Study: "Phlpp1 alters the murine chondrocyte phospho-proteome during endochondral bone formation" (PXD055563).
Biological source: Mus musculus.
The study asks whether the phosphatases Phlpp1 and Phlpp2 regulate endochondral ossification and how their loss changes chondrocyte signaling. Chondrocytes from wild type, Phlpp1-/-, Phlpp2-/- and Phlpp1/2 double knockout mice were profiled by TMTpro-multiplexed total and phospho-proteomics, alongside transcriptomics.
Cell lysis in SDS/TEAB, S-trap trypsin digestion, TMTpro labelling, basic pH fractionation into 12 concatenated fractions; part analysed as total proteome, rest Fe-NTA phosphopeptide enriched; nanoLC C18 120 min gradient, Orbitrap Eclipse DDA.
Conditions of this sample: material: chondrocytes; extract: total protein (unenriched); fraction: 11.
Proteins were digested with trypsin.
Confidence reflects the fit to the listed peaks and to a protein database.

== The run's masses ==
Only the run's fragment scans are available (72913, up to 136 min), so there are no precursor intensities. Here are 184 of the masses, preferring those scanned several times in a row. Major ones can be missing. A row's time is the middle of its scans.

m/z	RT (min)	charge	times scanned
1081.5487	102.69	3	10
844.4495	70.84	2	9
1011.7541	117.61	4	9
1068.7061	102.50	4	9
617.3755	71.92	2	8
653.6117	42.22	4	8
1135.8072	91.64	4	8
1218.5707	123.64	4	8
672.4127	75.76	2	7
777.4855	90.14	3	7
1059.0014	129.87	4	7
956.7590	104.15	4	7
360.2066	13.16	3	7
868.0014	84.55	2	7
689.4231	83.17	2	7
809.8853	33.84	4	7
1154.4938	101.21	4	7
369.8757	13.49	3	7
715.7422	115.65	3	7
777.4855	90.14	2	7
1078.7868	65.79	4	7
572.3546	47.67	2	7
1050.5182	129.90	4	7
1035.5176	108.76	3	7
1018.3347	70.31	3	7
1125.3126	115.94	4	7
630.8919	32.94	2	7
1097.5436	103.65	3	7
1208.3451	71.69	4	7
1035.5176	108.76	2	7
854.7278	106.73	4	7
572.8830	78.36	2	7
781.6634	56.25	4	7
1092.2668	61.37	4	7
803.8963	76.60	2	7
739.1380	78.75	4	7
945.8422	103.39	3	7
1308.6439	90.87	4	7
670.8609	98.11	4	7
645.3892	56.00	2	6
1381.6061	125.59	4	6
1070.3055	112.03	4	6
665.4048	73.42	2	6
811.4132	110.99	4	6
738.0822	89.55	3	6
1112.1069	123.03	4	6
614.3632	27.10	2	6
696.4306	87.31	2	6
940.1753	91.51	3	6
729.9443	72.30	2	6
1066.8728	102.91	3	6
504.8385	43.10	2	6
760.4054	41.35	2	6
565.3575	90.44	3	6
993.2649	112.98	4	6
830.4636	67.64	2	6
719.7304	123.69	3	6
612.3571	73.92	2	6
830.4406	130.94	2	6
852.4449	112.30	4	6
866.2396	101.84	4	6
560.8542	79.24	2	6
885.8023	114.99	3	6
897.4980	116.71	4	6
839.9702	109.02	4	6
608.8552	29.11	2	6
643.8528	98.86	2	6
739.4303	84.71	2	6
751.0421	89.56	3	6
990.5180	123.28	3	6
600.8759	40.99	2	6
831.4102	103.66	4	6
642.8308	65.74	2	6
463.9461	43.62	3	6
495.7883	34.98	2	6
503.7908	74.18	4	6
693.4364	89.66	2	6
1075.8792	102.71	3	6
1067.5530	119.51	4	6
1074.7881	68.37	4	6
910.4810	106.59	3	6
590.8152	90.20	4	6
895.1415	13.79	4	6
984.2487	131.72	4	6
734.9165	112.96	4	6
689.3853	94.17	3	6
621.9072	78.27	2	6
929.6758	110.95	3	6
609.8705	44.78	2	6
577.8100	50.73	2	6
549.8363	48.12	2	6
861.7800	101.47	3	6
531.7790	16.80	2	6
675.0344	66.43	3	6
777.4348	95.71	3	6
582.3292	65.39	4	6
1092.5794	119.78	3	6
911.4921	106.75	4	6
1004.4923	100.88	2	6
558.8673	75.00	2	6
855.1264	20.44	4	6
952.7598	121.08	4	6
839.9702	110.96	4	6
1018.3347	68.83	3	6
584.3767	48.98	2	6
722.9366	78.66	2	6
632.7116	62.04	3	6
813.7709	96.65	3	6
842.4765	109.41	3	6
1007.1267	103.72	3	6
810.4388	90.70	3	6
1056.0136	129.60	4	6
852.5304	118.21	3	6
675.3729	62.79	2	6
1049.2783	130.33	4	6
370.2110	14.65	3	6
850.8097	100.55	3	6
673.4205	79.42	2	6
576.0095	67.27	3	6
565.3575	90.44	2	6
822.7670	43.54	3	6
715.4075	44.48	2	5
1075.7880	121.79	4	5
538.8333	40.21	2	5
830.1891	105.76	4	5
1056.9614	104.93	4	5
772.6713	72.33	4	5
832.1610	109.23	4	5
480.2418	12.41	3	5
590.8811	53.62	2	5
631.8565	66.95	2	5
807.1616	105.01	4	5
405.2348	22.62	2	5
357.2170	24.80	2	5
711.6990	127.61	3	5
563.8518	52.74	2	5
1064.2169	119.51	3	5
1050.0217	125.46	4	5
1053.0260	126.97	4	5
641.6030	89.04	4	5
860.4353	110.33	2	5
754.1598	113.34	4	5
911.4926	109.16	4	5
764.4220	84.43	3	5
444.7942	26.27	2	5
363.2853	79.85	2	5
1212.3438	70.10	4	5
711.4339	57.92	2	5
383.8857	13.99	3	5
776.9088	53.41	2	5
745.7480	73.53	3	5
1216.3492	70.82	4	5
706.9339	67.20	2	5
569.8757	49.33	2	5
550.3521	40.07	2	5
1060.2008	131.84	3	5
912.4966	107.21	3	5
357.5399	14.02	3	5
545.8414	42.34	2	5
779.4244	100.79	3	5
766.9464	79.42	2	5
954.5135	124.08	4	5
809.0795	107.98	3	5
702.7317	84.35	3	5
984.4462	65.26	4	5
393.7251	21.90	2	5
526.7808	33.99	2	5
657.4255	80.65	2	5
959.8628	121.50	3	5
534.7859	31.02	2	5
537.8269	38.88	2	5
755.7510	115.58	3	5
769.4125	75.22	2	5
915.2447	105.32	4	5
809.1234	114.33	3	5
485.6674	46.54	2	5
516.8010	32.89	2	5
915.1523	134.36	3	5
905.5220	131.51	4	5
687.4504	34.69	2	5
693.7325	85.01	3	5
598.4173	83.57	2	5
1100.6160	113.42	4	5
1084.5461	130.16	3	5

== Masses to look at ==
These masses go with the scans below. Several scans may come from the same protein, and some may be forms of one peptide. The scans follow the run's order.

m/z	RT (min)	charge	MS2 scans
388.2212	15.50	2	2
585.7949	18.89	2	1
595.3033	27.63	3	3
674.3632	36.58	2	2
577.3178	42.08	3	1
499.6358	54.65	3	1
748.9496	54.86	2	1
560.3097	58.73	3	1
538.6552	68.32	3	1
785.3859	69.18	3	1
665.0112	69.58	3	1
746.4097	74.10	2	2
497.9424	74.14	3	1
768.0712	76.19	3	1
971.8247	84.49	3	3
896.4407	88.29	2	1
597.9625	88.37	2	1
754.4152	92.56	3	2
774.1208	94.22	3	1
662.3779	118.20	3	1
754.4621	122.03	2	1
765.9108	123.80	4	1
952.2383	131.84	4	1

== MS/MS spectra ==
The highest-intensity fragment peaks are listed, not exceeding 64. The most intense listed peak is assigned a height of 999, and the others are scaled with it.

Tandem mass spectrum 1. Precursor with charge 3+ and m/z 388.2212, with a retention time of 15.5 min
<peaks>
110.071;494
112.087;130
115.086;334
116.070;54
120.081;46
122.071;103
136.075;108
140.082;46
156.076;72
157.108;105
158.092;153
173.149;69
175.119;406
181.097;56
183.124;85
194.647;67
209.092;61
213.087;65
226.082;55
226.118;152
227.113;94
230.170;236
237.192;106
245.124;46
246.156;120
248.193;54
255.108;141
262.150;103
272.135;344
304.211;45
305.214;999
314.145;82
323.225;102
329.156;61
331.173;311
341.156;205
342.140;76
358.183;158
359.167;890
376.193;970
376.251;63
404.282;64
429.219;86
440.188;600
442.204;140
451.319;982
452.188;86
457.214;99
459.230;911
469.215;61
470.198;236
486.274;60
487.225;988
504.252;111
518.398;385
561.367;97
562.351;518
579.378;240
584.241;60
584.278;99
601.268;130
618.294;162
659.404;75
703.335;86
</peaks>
Peaks accounted for: y1 = 451.32, y2 = 579.38, b2 = 272.14, b3 = 359.17, b4 = 487.23, b5 = 584.28, y2-H2O = 561.37, y2-NH3 = 562.35, y3-NH3 = 659.40, b2-NH3 = 255.11, b3-H2O = 341.16, b3-NH3 = 342.14, b4-H2O = 469.22, b4-NH3 = 470.20, a3 = 331.17, a4 = 459.23, immonium R-NH3 = 112.09, intact tag = 305.21
Leading candidate: RDSQPQK[TMTpro] (prob. 0.99)
Source protein: KRR1 small subunit processome component homolog (Krr1, Q8BGA5)

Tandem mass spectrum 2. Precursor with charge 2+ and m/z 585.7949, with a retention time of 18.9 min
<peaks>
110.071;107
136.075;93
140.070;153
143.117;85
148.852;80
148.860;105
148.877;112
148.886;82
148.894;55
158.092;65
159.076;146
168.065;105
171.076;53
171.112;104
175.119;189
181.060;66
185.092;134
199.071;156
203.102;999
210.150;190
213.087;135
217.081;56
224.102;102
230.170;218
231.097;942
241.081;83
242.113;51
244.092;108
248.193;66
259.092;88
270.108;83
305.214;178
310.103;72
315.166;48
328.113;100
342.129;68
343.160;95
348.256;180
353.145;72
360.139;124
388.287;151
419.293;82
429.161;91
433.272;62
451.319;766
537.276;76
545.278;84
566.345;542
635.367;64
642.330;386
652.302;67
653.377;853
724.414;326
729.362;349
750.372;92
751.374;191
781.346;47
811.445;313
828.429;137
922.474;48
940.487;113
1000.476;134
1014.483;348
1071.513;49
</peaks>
Peaks accounted for: y1 = 451.32, y2 = 566.35, y3 = 653.38, y4 = 724.41, y5 = 811.45, y6 = 940.49, b2 = 231.10, b3 = 360.14, y3-H2O = 635.37, y6-H2O = 922.47, b2-H2O = 213.09, b3-H2O = 342.13, b4-H2O = 429.16, a2 = 203.10, int(SA) = 159.08, int(ES-H2O) = 199.07, int(ES) = 217.08, int(EE-H2O) = 241.08, int(EE) = 259.09, intact tag = 305.21
Leading candidate: TEESASDK[TMTpro] (prob. 0.99)
Source protein: Mechanosensitive cation channel TMEM63A (Tmem63a, Q91YT8)

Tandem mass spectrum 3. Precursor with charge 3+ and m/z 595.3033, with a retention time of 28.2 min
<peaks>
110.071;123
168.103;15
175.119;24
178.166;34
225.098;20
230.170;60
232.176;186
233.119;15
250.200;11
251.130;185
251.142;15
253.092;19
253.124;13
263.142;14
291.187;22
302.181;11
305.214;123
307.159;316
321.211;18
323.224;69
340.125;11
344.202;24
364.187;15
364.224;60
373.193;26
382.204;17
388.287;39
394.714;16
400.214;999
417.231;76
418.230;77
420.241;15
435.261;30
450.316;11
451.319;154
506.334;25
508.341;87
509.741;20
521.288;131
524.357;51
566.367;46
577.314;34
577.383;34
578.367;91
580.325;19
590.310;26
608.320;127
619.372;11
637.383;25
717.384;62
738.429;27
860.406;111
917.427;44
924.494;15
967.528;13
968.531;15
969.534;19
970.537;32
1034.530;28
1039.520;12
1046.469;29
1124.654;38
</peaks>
Peaks accounted for: y1 = 451.32, y2 = 508.34, y3 = 637.38, y4 = 738.43, y6 = 924.49, y7 = 1039.52, b2 = 521.29, b3 = 608.32, b4(2+) = 373.19, b5 = 860.41, b6 = 917.43, b7 = 1046.47, y3-H2O = 619.37, b3-H2O = 590.31, b4-H2O(2+) = 364.19, a3 = 580.33, int(DSH) = 340.13, immonium H = 110.07, intact tag = 305.21
Leading candidate: [TMTpro]-TDSHDGETEGK[TMTpro] (prob. 0.99)
Source protein: Docking protein 1 (Dok1, P97465)

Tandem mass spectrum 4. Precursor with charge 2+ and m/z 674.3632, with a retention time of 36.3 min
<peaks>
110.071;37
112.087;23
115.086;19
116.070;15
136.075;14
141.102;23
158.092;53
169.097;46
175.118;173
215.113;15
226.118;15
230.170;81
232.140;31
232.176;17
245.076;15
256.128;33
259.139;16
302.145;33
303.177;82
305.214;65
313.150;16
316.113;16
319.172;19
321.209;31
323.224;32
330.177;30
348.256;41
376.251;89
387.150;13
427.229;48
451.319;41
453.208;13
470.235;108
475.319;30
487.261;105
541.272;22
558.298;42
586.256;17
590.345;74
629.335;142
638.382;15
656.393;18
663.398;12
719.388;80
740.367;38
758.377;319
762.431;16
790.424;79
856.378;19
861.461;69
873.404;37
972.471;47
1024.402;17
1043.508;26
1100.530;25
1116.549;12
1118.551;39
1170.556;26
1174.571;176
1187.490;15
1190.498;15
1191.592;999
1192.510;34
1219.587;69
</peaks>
Peaks accounted for: y1 = 175.12, y2 = 232.14, y3 = 319.17, y5 = 487.26, y6 = 558.30, y7 = 629.34, y8 = 758.38, y9 = 873.40, y10 = 972.47, b1 = 376.25, b2 = 475.32, b3 = 590.35, b4 = 719.39, b5 = 790.42, b6 = 861.46, y1-NH3 = 158.09, y2-NH3 = 215.11, y3-NH3 = 302.15, y5-NH3 = 470.24, y6-NH3 = 541.27, y8-H2O = 740.37, y9-NH3 = 856.38, a1 = 348.26, a5 = 762.43, int(AP-CO) = 141.10, int(AP) = 169.10, int(DE) = 245.08, int(PAS) = 256.13, int(PASG) = 313.15, int(DEA) = 316.11, int(DEAA) = 387.15, immonium R-NH3 = 112.09, intact tag = 305.21
Leading candidate: [TMTpro]-AVDEAAPASGR (prob. 0.99)
Source protein: Wilms tumor protein 1-interacting protein (Wtip, Q7TQJ8)

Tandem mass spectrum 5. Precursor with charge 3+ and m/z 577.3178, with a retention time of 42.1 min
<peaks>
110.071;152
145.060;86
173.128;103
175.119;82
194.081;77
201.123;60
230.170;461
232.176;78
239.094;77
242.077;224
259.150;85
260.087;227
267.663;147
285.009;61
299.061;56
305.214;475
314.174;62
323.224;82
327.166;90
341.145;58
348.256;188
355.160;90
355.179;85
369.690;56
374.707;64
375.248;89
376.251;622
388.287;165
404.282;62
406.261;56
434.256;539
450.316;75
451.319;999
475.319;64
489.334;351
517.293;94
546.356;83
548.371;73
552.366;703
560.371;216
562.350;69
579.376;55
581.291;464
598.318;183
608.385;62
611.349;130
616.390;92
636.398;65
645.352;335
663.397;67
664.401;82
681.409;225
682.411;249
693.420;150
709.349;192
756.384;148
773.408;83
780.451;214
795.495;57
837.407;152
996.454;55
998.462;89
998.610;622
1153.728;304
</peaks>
Peaks accounted for: y1 = 451.32, y2 = 579.38, y3 = 636.40, y4 = 693.42, y5 = 780.45, b1 = 434.26, b2 = 581.29, b3 = 709.35, b4 = 837.41, y2-NH3 = 562.35, b2-CH4SO = 517.29, b3-CH4SO = 645.35, b4-CH4SO = 773.41, a1 = 406.26, intact tag = 305.21
Leading candidate: [TMTpro]-EM[Oxidation]QQLSGGQK[TMTpro] (prob. 0.99)
Source protein: Structural maintenance of chromosomes protein 3 (Smc3, Q9CW03)

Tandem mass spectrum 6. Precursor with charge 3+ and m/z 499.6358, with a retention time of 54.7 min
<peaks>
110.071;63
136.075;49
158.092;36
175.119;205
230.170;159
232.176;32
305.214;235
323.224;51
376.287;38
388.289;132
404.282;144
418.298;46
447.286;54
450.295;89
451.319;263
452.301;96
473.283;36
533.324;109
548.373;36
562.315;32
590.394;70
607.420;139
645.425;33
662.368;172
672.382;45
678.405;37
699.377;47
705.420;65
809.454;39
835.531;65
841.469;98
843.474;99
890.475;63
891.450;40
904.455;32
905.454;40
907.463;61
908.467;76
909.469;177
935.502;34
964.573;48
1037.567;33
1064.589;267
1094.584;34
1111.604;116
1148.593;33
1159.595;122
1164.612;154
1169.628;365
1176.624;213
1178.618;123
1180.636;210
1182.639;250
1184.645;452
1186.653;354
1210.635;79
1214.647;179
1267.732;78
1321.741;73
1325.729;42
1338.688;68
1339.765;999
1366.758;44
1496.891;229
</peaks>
Peaks accounted for: y1 = 451.32, y2 = 607.42, y4 = 835.53, y5 = 964.57, b1 = 404.28, b2 = 533.32, b3 = 662.37, b5 = 890.48, y2-NH3 = 590.39, y3-NH3 = 705.42, a1 = 376.29, prec = 1496.89, intact tag = 305.21
Leading candidate: [TMTpro]-VEELDRK[TMTpro] (prob. 0.90)
Source protein: Structural maintenance of chromosomes protein 3 (Smc3, Q9CW03)

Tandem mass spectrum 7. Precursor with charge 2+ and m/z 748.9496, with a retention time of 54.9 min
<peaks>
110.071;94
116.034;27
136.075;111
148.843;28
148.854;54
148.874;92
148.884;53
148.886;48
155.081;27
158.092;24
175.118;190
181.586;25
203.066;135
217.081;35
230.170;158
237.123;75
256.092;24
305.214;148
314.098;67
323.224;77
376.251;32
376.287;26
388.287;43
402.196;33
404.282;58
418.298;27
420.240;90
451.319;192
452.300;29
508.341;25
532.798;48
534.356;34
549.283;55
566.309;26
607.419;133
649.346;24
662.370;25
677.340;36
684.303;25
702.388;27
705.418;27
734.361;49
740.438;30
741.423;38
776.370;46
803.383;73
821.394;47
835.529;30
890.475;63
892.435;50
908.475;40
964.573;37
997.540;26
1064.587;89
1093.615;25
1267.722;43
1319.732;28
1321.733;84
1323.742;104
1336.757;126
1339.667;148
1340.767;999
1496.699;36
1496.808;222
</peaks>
Same neutral mass as scan 6, at another charge and at about the same time. The peaks in common include that scan's b1, b3, b5, y1, y2, y4 and y5.
Peaks accounted for: y1 = 451.32, y2 = 607.42, y4 = 835.53, y5 = 964.57, y6 = 1093.62, b1 = 404.28, b3 = 662.37, b5 = 890.48, y3-NH3 = 705.42, a1 = 376.29, prec-NH3(2+) = 740.44, intact tag = 305.21
Leading candidate: [TMTpro]-VEELDRK[TMTpro] (prob. 0.90)
Source protein: Structural maintenance of chromosomes protein 3 (Smc3, Q9CW03)

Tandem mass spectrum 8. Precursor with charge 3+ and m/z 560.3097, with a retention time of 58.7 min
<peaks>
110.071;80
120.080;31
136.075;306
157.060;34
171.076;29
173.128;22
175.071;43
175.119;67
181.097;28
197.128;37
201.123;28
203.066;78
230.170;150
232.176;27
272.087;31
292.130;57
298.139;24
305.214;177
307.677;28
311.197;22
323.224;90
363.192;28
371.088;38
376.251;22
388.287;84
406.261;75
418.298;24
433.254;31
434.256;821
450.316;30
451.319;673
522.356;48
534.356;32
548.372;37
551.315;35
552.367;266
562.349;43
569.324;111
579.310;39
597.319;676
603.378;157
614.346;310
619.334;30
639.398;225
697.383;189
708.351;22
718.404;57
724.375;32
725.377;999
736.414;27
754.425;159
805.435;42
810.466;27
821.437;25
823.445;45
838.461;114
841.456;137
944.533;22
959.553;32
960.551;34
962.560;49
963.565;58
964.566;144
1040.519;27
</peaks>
Peaks accounted for: y1 = 451.32, y2 = 552.37, y3 = 639.40, y4 = 754.43, y5 = 841.46, b1 = 434.26, b2 = 597.32, b3 = 725.38, b4 = 838.46, b6 = 1040.52, y2-H2O = 534.36, y3-H2O(2+) = 311.20, y4-H2O = 736.41, y5-H2O = 823.45, b2-H2O = 579.31, b3-NH3 = 708.35, b4-NH3 = 821.44, a1 = 406.26, a2 = 569.32, a3 = 697.38, a4 = 810.47, int(LS-CO) = 173.13, int(SD-CO) = 175.07, int(LS) = 201.12, int(SD) = 203.07, int(YQ) = 292.13, immonium Y = 136.08, intact tag = 305.21
Leading candidate: [TMTpro]-EYQLSDSTK[TMTpro] (prob. 0.99)
Source protein: Guanine nucleotide-binding protein G(q) subunit alpha (Gnaq, P21279)

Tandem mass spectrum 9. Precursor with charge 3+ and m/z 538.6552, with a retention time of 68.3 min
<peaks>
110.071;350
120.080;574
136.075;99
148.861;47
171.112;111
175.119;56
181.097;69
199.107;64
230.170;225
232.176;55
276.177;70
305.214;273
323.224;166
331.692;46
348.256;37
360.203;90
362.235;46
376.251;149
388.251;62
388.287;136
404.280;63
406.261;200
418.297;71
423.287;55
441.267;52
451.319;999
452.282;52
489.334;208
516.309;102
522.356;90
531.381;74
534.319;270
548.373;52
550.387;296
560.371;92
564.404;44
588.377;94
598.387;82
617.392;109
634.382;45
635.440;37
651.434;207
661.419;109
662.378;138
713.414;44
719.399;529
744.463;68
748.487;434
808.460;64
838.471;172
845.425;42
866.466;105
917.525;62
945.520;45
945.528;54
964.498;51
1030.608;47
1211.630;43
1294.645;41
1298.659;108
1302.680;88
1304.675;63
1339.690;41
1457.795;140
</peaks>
Peaks accounted for: y1 = 451.32, y2 = 550.39, y3 = 651.43, y4 = 748.49, b1 = 406.26, b2 = 534.32, b3 = 662.38, b4 = 719.40, b5 = 866.47, b2-H2O = 516.31, a3 = 634.38, a5 = 838.47, int(PT-CO) = 171.11, int(PT-H2O) = 181.10, int(PT) = 199.11, immonium F = 120.08, intact tag = 305.21
Leading candidate: [TMTpro]-TQQGFPTVK[TMTpro] (prob. 0.99)
Source protein: Nuclear factor of activated T-cells 5 (Nfat5, Q9WV30)

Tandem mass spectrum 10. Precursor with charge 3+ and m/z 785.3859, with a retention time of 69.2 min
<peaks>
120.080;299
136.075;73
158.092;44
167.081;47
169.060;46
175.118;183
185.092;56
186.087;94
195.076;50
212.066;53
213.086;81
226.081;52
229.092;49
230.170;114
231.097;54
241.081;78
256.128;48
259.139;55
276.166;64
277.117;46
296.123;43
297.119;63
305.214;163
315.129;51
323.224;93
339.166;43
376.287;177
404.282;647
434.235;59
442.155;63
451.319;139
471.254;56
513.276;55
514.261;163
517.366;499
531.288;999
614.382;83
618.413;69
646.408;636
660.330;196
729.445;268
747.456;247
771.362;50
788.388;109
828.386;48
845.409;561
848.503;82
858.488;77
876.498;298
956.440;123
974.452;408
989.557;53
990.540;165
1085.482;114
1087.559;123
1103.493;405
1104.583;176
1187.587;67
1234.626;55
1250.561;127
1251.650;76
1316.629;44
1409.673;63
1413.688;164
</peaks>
Peaks accounted for: y1 = 175.12, y2 = 276.17, y4 = 434.24, y5 = 531.29, y6 = 660.33, y7 = 788.39, y8 = 845.41, y9 = 974.45, y10 = 1103.49, y11 = 1250.56, b1 = 404.28, b2 = 517.37, b3 = 646.41, b4 = 747.46, b5 = 876.50, b6 = 990.54, b7 = 1104.58, b8 = 1251.65, y1-NH3 = 158.09, y2-NH3 = 259.14, y5-H2O = 513.28, y5-NH3 = 514.26, y7-NH3 = 771.36, y8-NH3 = 828.39, y9-H2O = 956.44, y10-H2O = 1085.48, b4-H2O = 729.45, b5-H2O = 858.49, b7-NH3 = 1087.56, b8-NH3 = 1234.63, a1 = 376.29, a3 = 618.41, a5 = 848.50, int(PS-H2O) = 167.08, int(PS) = 185.09, int(GQ) = 186.09, int(ET-H2O) = 213.09, int(NN) = 229.09, int(ET) = 231.10, int(PSA) = 256.13, int(FE) = 277.12, int(EGQ-H2O) = 297.12, int(EGQ) = 315.13, immonium F = 120.08, intact tag = 305.21
Leading candidate: [TMTpro]-VLETENNFEEGQEPSATR (prob. 0.99)
Source protein: Microtubule-actin cross-linking factor 1, isoforms 1/2/3/4 (Macf1, Q9QXZ0)

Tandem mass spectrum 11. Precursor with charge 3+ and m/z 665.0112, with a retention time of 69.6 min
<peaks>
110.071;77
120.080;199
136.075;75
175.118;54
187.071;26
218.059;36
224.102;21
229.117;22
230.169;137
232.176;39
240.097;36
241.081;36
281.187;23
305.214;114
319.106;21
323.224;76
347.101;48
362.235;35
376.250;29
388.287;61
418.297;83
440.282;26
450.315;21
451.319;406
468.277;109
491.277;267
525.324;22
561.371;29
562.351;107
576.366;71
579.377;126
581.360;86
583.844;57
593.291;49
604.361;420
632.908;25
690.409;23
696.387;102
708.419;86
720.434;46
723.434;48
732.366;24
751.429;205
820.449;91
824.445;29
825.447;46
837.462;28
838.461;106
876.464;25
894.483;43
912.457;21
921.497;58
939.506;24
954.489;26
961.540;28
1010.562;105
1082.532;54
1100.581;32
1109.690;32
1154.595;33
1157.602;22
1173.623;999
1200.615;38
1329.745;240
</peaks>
Peaks accounted for: y1 = 451.32, y2 = 579.38, y3 = 708.42, y4 = 837.46, y5 = 894.48, b1 = 362.24, b2 = 491.28, b3 = 604.36, b4 = 751.43, b5 = 838.46, b6 = 939.51, y2-H2O = 561.37, y2-NH3 = 562.35, y3-H2O = 690.41, y5-H2O = 876.46, b5-H2O = 820.45, b6-H2O = 921.50, a3 = 576.37, a4 = 723.43, int(GE) = 187.07, int(C[Carbamidomethyl]G) = 218.06, int(TC[Carbamidomethyl]G) = 319.11, int(C[Carbamidomethyl]GE) = 347.10, immonium F = 120.08, intact tag = 305.21
Leading candidate: [TMTpro]-GEIFSTC[Carbamidomethyl]GEEQK[TMTpro] (prob. 0.99)
Source protein: Microtubule-actin cross-linking factor 1, isoforms 1/2/3/4 (Macf1, Q9QXZ0)

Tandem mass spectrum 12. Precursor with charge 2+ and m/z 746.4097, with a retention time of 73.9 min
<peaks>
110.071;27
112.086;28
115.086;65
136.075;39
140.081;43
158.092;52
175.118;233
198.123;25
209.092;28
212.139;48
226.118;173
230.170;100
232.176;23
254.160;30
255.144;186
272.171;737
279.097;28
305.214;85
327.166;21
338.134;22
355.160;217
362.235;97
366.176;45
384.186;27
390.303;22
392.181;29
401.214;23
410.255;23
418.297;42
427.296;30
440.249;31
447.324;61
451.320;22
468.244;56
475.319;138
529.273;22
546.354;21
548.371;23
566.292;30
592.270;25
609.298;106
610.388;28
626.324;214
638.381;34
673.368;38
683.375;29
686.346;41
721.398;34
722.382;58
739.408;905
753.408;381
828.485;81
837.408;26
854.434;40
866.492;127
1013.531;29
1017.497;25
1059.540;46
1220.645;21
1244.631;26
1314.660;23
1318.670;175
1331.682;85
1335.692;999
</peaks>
Peaks accounted for: y1 = 175.12, y2 = 272.17, y3 = 401.21, y4 = 529.27, y5 = 626.32, y6 = 739.41, y7 = 854.43, y8 = 1017.50, b1 = 362.24, b2 = 475.32, b3 = 638.38, b4 = 753.41, b5 = 866.49, b8 = 1220.65, y1-NH3 = 158.09, y2-H2O = 254.16, y2-NH3 = 255.14, y3-NH3 = 384.19, y5-NH3 = 609.30, y6-H2O = 721.40, y6-NH3 = 722.38, y7-NH3 = 837.41, a2 = 447.32, a3 = 610.39, int(PQ-CO) = 198.12, int(PQ) = 226.12, int(YD) = 279.10, int(PQE) = 355.16, int(LYD) = 392.18, int(LPQE) = 468.24, immonium R-NH3 = 112.09, immonium Y = 136.08, intact tag = 305.21
Leading candidate: [TMTpro]-GLYDLPQEPR (prob. 0.99)
Source protein: Docking protein 1 (Dok1, P97465)

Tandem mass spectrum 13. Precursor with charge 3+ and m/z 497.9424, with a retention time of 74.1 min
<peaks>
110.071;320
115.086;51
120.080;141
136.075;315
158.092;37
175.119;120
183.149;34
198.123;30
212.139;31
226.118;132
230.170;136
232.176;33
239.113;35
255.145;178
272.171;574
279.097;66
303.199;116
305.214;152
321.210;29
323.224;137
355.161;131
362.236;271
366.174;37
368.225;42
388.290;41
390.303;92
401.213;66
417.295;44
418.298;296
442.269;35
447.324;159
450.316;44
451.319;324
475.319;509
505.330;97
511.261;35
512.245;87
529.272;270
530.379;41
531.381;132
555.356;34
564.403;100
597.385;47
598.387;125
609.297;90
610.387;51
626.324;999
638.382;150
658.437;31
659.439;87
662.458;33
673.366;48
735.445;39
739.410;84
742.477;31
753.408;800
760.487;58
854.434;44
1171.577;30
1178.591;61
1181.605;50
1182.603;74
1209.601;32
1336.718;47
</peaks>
The same neutral mass as scan 12, at another charge and at about the same time. Recurring here: scan 12's b4, y1, y2, y3, y4, y5, y6 and y7.
Peaks accounted for: y1 = 175.12, y2 = 272.17, y3 = 401.21, y4 = 529.27, y5 = 626.32, y6 = 739.41, y7 = 854.43, b1 = 362.24, b2 = 475.32, b3 = 638.38, b4 = 753.41, y1-NH3 = 158.09, y2-NH3 = 255.15, y4-H2O = 511.26, y4-NH3 = 512.25, y5-NH3 = 609.30, a2 = 447.32, a3 = 610.39, int(PQ-CO) = 198.12, int(PQ) = 226.12, int(YD) = 279.10, int(PQE) = 355.16, immonium Y = 136.08, intact tag = 305.21
Leading candidate: [TMTpro]-GLYDLPQEPR (prob. 0.99)
Source protein: Docking protein 1 (Dok1, P97465)

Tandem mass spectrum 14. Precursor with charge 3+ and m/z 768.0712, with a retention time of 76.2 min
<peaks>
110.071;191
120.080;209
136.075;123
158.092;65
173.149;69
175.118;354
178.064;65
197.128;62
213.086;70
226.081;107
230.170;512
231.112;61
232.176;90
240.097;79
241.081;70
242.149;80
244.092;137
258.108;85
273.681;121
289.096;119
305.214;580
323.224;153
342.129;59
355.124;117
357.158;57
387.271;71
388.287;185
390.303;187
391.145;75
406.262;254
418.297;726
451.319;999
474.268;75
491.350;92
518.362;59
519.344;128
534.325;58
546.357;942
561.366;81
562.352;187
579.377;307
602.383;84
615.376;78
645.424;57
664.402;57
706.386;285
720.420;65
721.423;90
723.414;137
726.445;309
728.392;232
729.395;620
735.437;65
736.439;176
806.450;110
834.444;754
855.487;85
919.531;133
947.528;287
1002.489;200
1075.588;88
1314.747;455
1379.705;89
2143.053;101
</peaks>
Peaks accounted for: y1 = 451.32, y2 = 579.38, y3 = 726.45, y4 = 855.49, b1 = 418.30, b2 = 546.36, b3 = 706.39, b4 = 834.44, b5 = 947.53, b6 = 1075.59, y2-H2O = 561.37, y2-NH3 = 562.35, a1 = 390.30, a2 = 518.36, a4 = 806.45, a5 = 919.53, int(EN-H2O) = 226.08, int(QE-H2O) = 240.10, int(QL) = 242.15, int(EN) = 244.09, int(QE) = 258.11, int(QC[Carbamidomethyl]) = 289.10, immonium F = 120.08, intact tag = 305.21
Leading candidate: [TMTpro]-LQC[Carbamidomethyl]QLQENEEFQK[TMTpro] (prob. 0.99)
Source protein: Microtubule-actin cross-linking factor 1, isoforms 1/2/3/4 (Macf1, Q9QXZ0)

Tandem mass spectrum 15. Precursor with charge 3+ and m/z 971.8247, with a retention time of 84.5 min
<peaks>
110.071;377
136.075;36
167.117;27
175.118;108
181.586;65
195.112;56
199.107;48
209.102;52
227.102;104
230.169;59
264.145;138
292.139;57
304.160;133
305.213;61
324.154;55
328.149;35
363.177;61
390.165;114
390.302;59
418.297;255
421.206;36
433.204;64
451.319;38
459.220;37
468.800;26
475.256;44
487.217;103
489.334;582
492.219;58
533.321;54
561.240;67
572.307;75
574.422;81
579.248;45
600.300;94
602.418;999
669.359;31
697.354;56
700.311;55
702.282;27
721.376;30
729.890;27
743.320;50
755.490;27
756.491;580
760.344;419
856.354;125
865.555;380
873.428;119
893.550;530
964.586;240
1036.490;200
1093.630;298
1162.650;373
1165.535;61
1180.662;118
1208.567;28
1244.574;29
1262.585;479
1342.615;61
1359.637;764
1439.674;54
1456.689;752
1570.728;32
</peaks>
Peaks accounted for: y1 = 175.12, y2 = 304.16, y3 = 433.20, y6 = 760.34, y7 = 873.43, y8 = 1036.49, y9 = 1165.54, y10 = 1262.59, y11 = 1359.64, y12 = 1456.69, y13 = 1570.73, b1 = 418.30, b2 = 489.33, b3 = 602.42, b5 = 756.49, b6 = 893.55, b7 = 964.59, b8 = 1093.63, b9 = 1180.66, y6-NH3 = 743.32, y10-H2O = 1244.57, y11-NH3 = 1342.62, y12-NH3 = 1439.67, b9-H2O = 1162.65, a1 = 390.30, a3 = 574.42, a6 = 865.56, int(PP-CO) = 167.12, int(PP) = 195.11, int(PT) = 199.11, int(HA) = 209.10, int(PE) = 227.10, int(PGH) = 292.14, int(PPE) = 324.15, int(PTE) = 328.15, int(PGHA) = 363.18, int(PEY) = 390.17, int(PPPE) = 421.21, int(YLPT) = 475.26, int(PPEY) = 487.22, int(PGHAE) = 492.22, int(PGHAES) = 579.25, int(PPEYL) = 600.30, int(PPPEYL) = 697.35, immonium H = 110.07, immonium Y = 136.08, intact tag = 305.21
Leading candidate: [TMTpro]-LALPGHAESYNPPPEYLPTEEER (prob. 0.99)
Source protein: Ribosome biogenesis protein BOP1 (Bop1, P97452)

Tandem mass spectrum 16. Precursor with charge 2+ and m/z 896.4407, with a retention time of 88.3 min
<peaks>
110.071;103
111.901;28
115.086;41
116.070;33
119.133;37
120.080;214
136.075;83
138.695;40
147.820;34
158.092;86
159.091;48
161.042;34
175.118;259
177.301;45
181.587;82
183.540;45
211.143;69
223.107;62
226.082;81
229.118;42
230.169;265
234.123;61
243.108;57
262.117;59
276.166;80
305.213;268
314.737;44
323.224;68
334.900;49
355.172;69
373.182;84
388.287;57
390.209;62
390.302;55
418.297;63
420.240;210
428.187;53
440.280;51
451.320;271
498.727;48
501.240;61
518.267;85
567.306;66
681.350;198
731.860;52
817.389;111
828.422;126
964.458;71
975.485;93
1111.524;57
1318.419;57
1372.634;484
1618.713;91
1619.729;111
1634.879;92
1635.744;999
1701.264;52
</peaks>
Peaks accounted for: y1 = 175.12, y2 = 276.17, y3 = 390.21, y4 = 518.27, y7 = 817.39, y8 = 964.46, y9 = 1111.52, y11 = 1372.63, b1 = 420.24, b2 = 567.31, b3 = 681.35, b4 = 828.42, b5 = 975.49, y1-NH3 = 158.09, y3-NH3 = 373.18, y4-NH3 = 501.24, int(GQNQ) = 428.19, immonium F = 120.08, intact tag = 305.21
Leading candidate: [TMTpro]-DFNFFGQNQNTR (prob. 0.99)
Source protein: DnaJ homolog subfamily B member 9 (Dnajb9, Q9QYI6)

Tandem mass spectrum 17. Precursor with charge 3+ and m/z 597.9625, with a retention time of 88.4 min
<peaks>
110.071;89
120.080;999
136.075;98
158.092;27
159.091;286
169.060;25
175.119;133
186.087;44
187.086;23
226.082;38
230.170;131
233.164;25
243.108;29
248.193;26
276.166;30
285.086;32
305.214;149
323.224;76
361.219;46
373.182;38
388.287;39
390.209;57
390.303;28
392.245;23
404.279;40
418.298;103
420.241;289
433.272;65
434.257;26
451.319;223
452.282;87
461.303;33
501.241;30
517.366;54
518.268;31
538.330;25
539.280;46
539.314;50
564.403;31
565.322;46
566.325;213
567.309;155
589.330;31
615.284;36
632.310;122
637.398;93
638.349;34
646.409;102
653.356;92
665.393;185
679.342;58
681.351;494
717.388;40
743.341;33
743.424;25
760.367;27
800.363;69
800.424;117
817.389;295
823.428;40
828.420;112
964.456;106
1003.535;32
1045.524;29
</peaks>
The same neutral mass as scan 16, in a different charge state and at about the same time. The peaks in common include scan 16's b3, b4, y1, y2, y3, y4, y7 and y8.
Peaks accounted for: y1 = 175.12, y2 = 276.17, y3 = 390.21, y4 = 518.27, y5 = 632.31, y6 = 760.37, y7 = 817.39, y8 = 964.46, b1 = 420.24, b2 = 567.31, b3 = 681.35, b4 = 828.42, y1-NH3 = 158.09, y3-NH3 = 373.18, y4-NH3 = 501.24, y5-NH3 = 615.28, y6-NH3 = 743.34, y7-NH3 = 800.36, a1 = 392.25, a2 = 539.31, a3 = 653.36, a4 = 800.42, int(GQ) = 186.09, int(QN) = 243.11, immonium F = 120.08, intact tag = 305.21
Leading candidate: [TMTpro]-DFNFFGQNQNTR (prob. 0.99)
Source protein: DnaJ homolog subfamily B member 9 (Dnajb9, Q9QYI6)

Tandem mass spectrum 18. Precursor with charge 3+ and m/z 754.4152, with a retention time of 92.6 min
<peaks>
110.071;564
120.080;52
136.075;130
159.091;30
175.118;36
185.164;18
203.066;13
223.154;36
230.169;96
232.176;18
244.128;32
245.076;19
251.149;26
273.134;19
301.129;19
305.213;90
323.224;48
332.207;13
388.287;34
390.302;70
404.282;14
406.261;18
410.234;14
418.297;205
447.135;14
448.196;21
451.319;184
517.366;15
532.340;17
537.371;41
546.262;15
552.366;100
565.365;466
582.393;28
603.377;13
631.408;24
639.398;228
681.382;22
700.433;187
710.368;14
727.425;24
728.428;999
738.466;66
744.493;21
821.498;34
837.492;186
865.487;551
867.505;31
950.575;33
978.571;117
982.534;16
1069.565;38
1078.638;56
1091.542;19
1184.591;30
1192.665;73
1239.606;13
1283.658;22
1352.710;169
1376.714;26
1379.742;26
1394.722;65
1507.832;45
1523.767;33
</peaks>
Peaks accounted for: y1 = 451.32, y2 = 552.37, y3 = 639.40, y4 = 738.47, y5 = 867.51, y6 = 982.53, y7 = 1069.57, y8 = 1184.59, y9 = 1283.66, b1 = 418.30, b2 = 565.37, b3 = 728.43, b4 = 865.49, b5 = 978.57, b7 = 1192.67, b9 = 1394.72, b10 = 1523.77, b9-H2O = 1376.71, a1 = 390.30, a2 = 537.37, a3 = 700.43, a4 = 837.49, a5 = 950.58, int(DS) = 203.07, int(HI-CO) = 223.15, int(DE) = 245.08, int(HI) = 251.15, int(YH-CO) = 273.13, int(YH) = 301.13, int(DSDE) = 447.14, int(FYH) = 448.20, immonium H = 110.07, immonium F = 120.08, immonium Y = 136.08, intact tag = 305.21
Leading candidate: [TMTpro]-LFYHIVDSDEVSTK[TMTpro] (prob. 0.99)
Source protein: Structural maintenance of chromosomes protein 3 (Smc3, Q9CW03)

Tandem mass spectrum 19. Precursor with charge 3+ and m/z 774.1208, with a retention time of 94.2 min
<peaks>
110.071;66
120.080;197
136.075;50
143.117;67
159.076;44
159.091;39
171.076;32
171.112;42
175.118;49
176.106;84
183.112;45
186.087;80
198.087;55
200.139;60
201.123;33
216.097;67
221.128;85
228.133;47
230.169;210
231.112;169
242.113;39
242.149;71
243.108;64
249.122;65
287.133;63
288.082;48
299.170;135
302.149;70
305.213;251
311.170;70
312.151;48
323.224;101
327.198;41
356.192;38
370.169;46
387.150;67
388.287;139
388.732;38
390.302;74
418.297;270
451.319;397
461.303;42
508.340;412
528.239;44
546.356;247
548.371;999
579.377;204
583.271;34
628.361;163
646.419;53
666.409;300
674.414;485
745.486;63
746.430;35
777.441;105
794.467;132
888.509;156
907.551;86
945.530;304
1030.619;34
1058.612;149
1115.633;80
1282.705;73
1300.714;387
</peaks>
Peaks accounted for: y1 = 451.32, y2 = 508.34, y3 = 579.38, y4 = 666.41, y5 = 794.47, y6 = 907.55, b1 = 418.30, b2 = 546.36, b3 = 674.41, b5 = 888.51, b6 = 945.53, b7 = 1058.61, b8 = 1115.63, b10 = 1300.71, y5-NH3 = 777.44, y5-H2O(2+) = 388.73, b10-H2O = 1282.71, a1 = 390.30, a3 = 646.42, a7 = 1030.62, int(GL-CO) = 143.12, int(SA) = 159.08, int(GL) = 171.11, int(GQ) = 186.09, int(QS-H2O) = 198.09, int(QV-CO) = 200.14, int(QS) = 216.10, int(QV) = 228.13, int(IQ) = 242.15, int(GQG) = 243.11, int(QSA) = 287.13, int(LGQ) = 299.17, int(QQV) = 356.19, intact tag = 305.21
Leading candidate: [TMTpro]-LQQVN[Deamidated]GLGQGLIQSAGK[TMTpro] (prob. 0.98)
Source protein: Microtubule-actin cross-linking factor 1, isoforms 1/2/3/4 (Macf1, Q9QXZ0)

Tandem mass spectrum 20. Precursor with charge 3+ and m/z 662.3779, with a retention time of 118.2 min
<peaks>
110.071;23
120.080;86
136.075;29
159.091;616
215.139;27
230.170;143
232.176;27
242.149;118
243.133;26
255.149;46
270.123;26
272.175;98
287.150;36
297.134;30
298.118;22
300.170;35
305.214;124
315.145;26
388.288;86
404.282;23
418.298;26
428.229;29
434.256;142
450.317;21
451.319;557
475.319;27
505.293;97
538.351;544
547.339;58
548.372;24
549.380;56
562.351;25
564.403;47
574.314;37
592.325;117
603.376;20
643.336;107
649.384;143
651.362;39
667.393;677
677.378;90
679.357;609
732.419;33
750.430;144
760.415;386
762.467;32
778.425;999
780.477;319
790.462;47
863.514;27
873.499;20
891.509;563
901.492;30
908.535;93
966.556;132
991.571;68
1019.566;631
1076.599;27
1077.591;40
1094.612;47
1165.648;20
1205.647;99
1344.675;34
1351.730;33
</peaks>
Peaks accounted for: y1 = 451.32, y2 = 538.35, y3 = 667.39, y4 = 780.48, y5 = 966.56, y6 = 1094.61, b1 = 434.26, b2 = 505.29, b3 = 592.33, b4 = 679.36, b5 = 778.43, b6 = 891.51, b7 = 1019.57, b8 = 1205.65, y3-H2O = 649.38, y4-H2O = 762.47, y6-H2O = 1076.60, y6-NH3 = 1077.59, b3-H2O = 574.31, b5-H2O = 760.42, b6-H2O = 873.50, a4 = 651.36, a5 = 750.43, a6 = 863.51, a7 = 991.57, int(LE-CO) = 215.14, int(LQ) = 242.15, int(LE) = 243.13, int(WL-CO) = 272.18, int(QW-CO) = 287.15, int(WL) = 300.17, int(QW) = 315.15, int(LQW) = 428.23, immonium W = 159.09, intact tag = 305.21
Leading candidate: [TMTpro]-EASSVLQWLESK[TMTpro] (prob. 0.99)
Source protein: Microtubule-actin cross-linking factor 1, isoforms 1/2/3/4 (Macf1, Q9QXZ0)

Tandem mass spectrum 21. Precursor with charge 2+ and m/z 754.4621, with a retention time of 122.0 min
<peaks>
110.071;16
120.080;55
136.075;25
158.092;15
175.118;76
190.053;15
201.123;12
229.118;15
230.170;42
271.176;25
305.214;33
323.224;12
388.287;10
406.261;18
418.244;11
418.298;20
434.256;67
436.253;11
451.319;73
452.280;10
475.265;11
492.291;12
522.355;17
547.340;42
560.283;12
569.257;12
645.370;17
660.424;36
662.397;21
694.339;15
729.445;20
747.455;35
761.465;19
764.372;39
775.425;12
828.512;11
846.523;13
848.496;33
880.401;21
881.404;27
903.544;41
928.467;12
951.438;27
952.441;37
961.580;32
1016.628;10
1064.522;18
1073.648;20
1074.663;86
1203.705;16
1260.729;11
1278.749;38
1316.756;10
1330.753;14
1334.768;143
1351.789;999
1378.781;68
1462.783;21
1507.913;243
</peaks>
Peaks accounted for: y1 = 175.12, y4 = 492.29, y6 = 662.40, y7 = 761.47, y8 = 848.50, y9 = 961.58, y10 = 1074.66, b1 = 434.26, b2 = 547.34, b3 = 660.42, b4 = 747.46, b5 = 846.52, b6 = 903.54, b7 = 1016.63, b8 = 1073.65, y1-NH3 = 158.09, y2-NH3 = 271.18, y3-NH3 = 418.24, y4-NH3 = 475.27, y6-NH3 = 645.37, b4-H2O = 729.45, b5-H2O = 828.51, a1 = 406.26, prec = 1507.91, immonium F = 120.08, intact tag = 305.21
Leading candidate: [TMTpro]-ELLSVGLGFLR (prob. 0.99)
Source protein: Protein LYRIC (Mtdh, Q80WJ7)

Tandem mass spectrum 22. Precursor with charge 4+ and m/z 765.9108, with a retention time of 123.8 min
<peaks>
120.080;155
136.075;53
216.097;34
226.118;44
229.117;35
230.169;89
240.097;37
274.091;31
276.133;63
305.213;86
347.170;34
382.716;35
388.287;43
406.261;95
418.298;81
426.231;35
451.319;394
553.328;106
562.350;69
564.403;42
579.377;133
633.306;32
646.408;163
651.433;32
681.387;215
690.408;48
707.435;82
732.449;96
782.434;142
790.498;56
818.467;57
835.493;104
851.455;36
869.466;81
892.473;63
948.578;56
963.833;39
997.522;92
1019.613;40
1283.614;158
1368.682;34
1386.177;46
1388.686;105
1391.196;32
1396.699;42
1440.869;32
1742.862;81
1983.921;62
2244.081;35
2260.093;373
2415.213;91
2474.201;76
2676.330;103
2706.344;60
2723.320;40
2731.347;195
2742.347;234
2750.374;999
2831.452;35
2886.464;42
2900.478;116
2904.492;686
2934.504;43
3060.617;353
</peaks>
Peaks accounted for: y1 = 451.32, y2 = 579.38, y3 = 707.44, y4 = 835.49, y5 = 948.58, y6 = 1019.61, b1 = 406.26, b2 = 553.33, b3 = 681.39, b4 = 782.43, b5 = 869.47, b6 = 997.52, b9 = 1283.61, b10 = 1396.70, b13 = 1742.86, y2-NH3 = 562.35, y3-NH3 = 690.41, y4-NH3 = 818.47, b5-H2O = 851.46, prec = 3060.62, int(FQA) = 347.17, immonium F = 120.08, intact tag = 305.21
Leading candidate: [TMTpro]-TFQTSQGNDIFQAVEAAIQQQK[TMTpro] (prob. 0.99)
Source protein: Docking protein 1 (Dok1, P97465)

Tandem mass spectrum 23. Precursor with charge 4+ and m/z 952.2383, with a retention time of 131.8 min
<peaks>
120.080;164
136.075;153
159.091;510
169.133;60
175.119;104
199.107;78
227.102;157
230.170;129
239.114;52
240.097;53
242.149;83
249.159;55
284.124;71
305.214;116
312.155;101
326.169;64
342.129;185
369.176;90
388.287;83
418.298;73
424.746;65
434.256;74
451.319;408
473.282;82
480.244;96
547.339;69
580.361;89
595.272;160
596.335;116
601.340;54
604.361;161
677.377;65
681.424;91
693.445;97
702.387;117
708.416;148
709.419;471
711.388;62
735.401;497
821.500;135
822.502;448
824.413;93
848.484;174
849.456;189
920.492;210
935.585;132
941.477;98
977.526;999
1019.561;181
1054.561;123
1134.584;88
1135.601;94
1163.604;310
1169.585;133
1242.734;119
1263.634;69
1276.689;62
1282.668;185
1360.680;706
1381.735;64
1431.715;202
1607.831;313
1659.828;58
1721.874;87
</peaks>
Peaks accounted for: y1 = 175.12, y4 = 473.28, y5 = 601.34, y6 = 702.39, y7 = 849.46, y8 = 920.49, y9 = 1019.56, y10 = 1134.58, y11 = 1263.63, y12 = 1360.68, y13 = 1431.72, y15 = 1659.83, b1 = 434.26, b2 = 547.34, b3 = 604.36, b4 = 735.40, b5 = 848.48, b6 = 977.53, b7 = 1163.60, b8 = 1276.69, int(PE-CO) = 199.11, int(PE) = 227.10, int(LQ) = 242.15, int(PEG) = 284.12, int(PVD) = 312.16, int(LDP) = 326.17, int(DPE) = 342.13, int(GPVD) = 369.18, int(PEGPV) = 480.24, int(PEGPVD) = 595.27, immonium F = 120.08, immonium Y = 136.08, immonium W = 159.09, intact tag = 305.21
Leading candidate: [TMTpro]-ELGMIEWIYLDPEGPVDLAPEDVAFTQGLQR (prob. 0.99)
Source protein: RIKEN cDNA 2410002F23 gene (2410002F23Rik, Q3TE80)

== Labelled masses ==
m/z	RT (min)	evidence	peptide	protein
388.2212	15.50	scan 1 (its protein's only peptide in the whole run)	RDSQPQK[TMTpro]	Krr1 (rests on one peptide)
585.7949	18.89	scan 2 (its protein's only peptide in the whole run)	TEESASDK[TMTpro]	Tmem63a (rests on one peptide)
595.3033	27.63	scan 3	[TMTpro]-TDSHDGETEGK[TMTpro]	Dok1
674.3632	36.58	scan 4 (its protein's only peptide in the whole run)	[TMTpro]-AVDEAAPASGR	Wtip (rests on one peptide)
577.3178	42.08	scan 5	[TMTpro]-EM[Oxidation]QQLSGGQK[TMTpro]	Smc3
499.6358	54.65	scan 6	[TMTpro]-VEELDRK[TMTpro]	Smc3
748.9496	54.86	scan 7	[TMTpro]-VEELDRK[TMTpro]	Smc3
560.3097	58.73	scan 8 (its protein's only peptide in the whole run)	[TMTpro]-EYQLSDSTK[TMTpro]	Gnaq (rests on one peptide)
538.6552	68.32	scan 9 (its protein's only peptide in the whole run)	[TMTpro]-TQQGFPTVK[TMTpro]	Nfat5 (rests on one peptide)
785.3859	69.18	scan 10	[TMTpro]-VLETENNFEEGQEPSATR	Macf1
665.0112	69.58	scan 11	[TMTpro]-GEIFSTC[Carbamidomethyl]GEEQK[TMTpro]	Macf1
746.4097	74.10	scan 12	[TMTpro]-GLYDLPQEPR	Dok1
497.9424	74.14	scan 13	[TMTpro]-GLYDLPQEPR	Dok1
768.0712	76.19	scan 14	[TMTpro]-LQC[Carbamidomethyl]QLQENEEFQK[TMTpro]	Macf1
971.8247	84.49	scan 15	[TMTpro]-LALPGHAESYNPPPEYLPTEEER	Bop1
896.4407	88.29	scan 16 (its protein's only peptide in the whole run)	[TMTpro]-DFNFFGQNQNTR	Dnajb9 (rests on one peptide)
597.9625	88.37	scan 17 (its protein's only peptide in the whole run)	[TMTpro]-DFNFFGQNQNTR	Dnajb9 (rests on one peptide)
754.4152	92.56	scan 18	[TMTpro]-LFYHIVDSDEVSTK[TMTpro]	Smc3
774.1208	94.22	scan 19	[TMTpro]-LQQVN[Deamidated]GLGQGLIQSAGK[TMTpro]	Macf1
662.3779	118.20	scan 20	[TMTpro]-EASSVLQWLESK[TMTpro]	Macf1
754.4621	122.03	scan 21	[TMTpro]-ELLSVGLGFLR	Mtdh
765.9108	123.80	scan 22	[TMTpro]-TFQTSQGNDIFQAVEAAIQQQK[TMTpro]	Dok1
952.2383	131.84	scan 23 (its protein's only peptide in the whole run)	[TMTpro]-ELGMIEWIYLDPEGPVDLAPEDVAFTQGLQR	RIKEN cDNA 2410002F23 gene (Q3TE80) (rests on one peptide)

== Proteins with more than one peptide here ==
- Scans 3, 12, 13 and 22: 3 peptides of Docking protein 1 (Dok1, P97465). These scans cover residues 232-253, 267-277 and 374-383 of its 482 residues.
- Scans 5, 6, 7 and 18: 3 peptides of Structural maintenance of chromosomes protein 3 (Smc3, Q9CW03). These scans cover residues 448-454, 558-571 and 1111-1120 of its 1217 residues.
- Scans 10, 11, 14, 19 and 20: 5 peptides of Microtubule-actin cross-linking factor 1, isoforms 1/2/3/4 (Macf1, Q9QXZ0). These scans cover residues 3911-3928, 4435-4446, 4793-4805, 5250-5266 and 5695-5706 of its 7354 residues.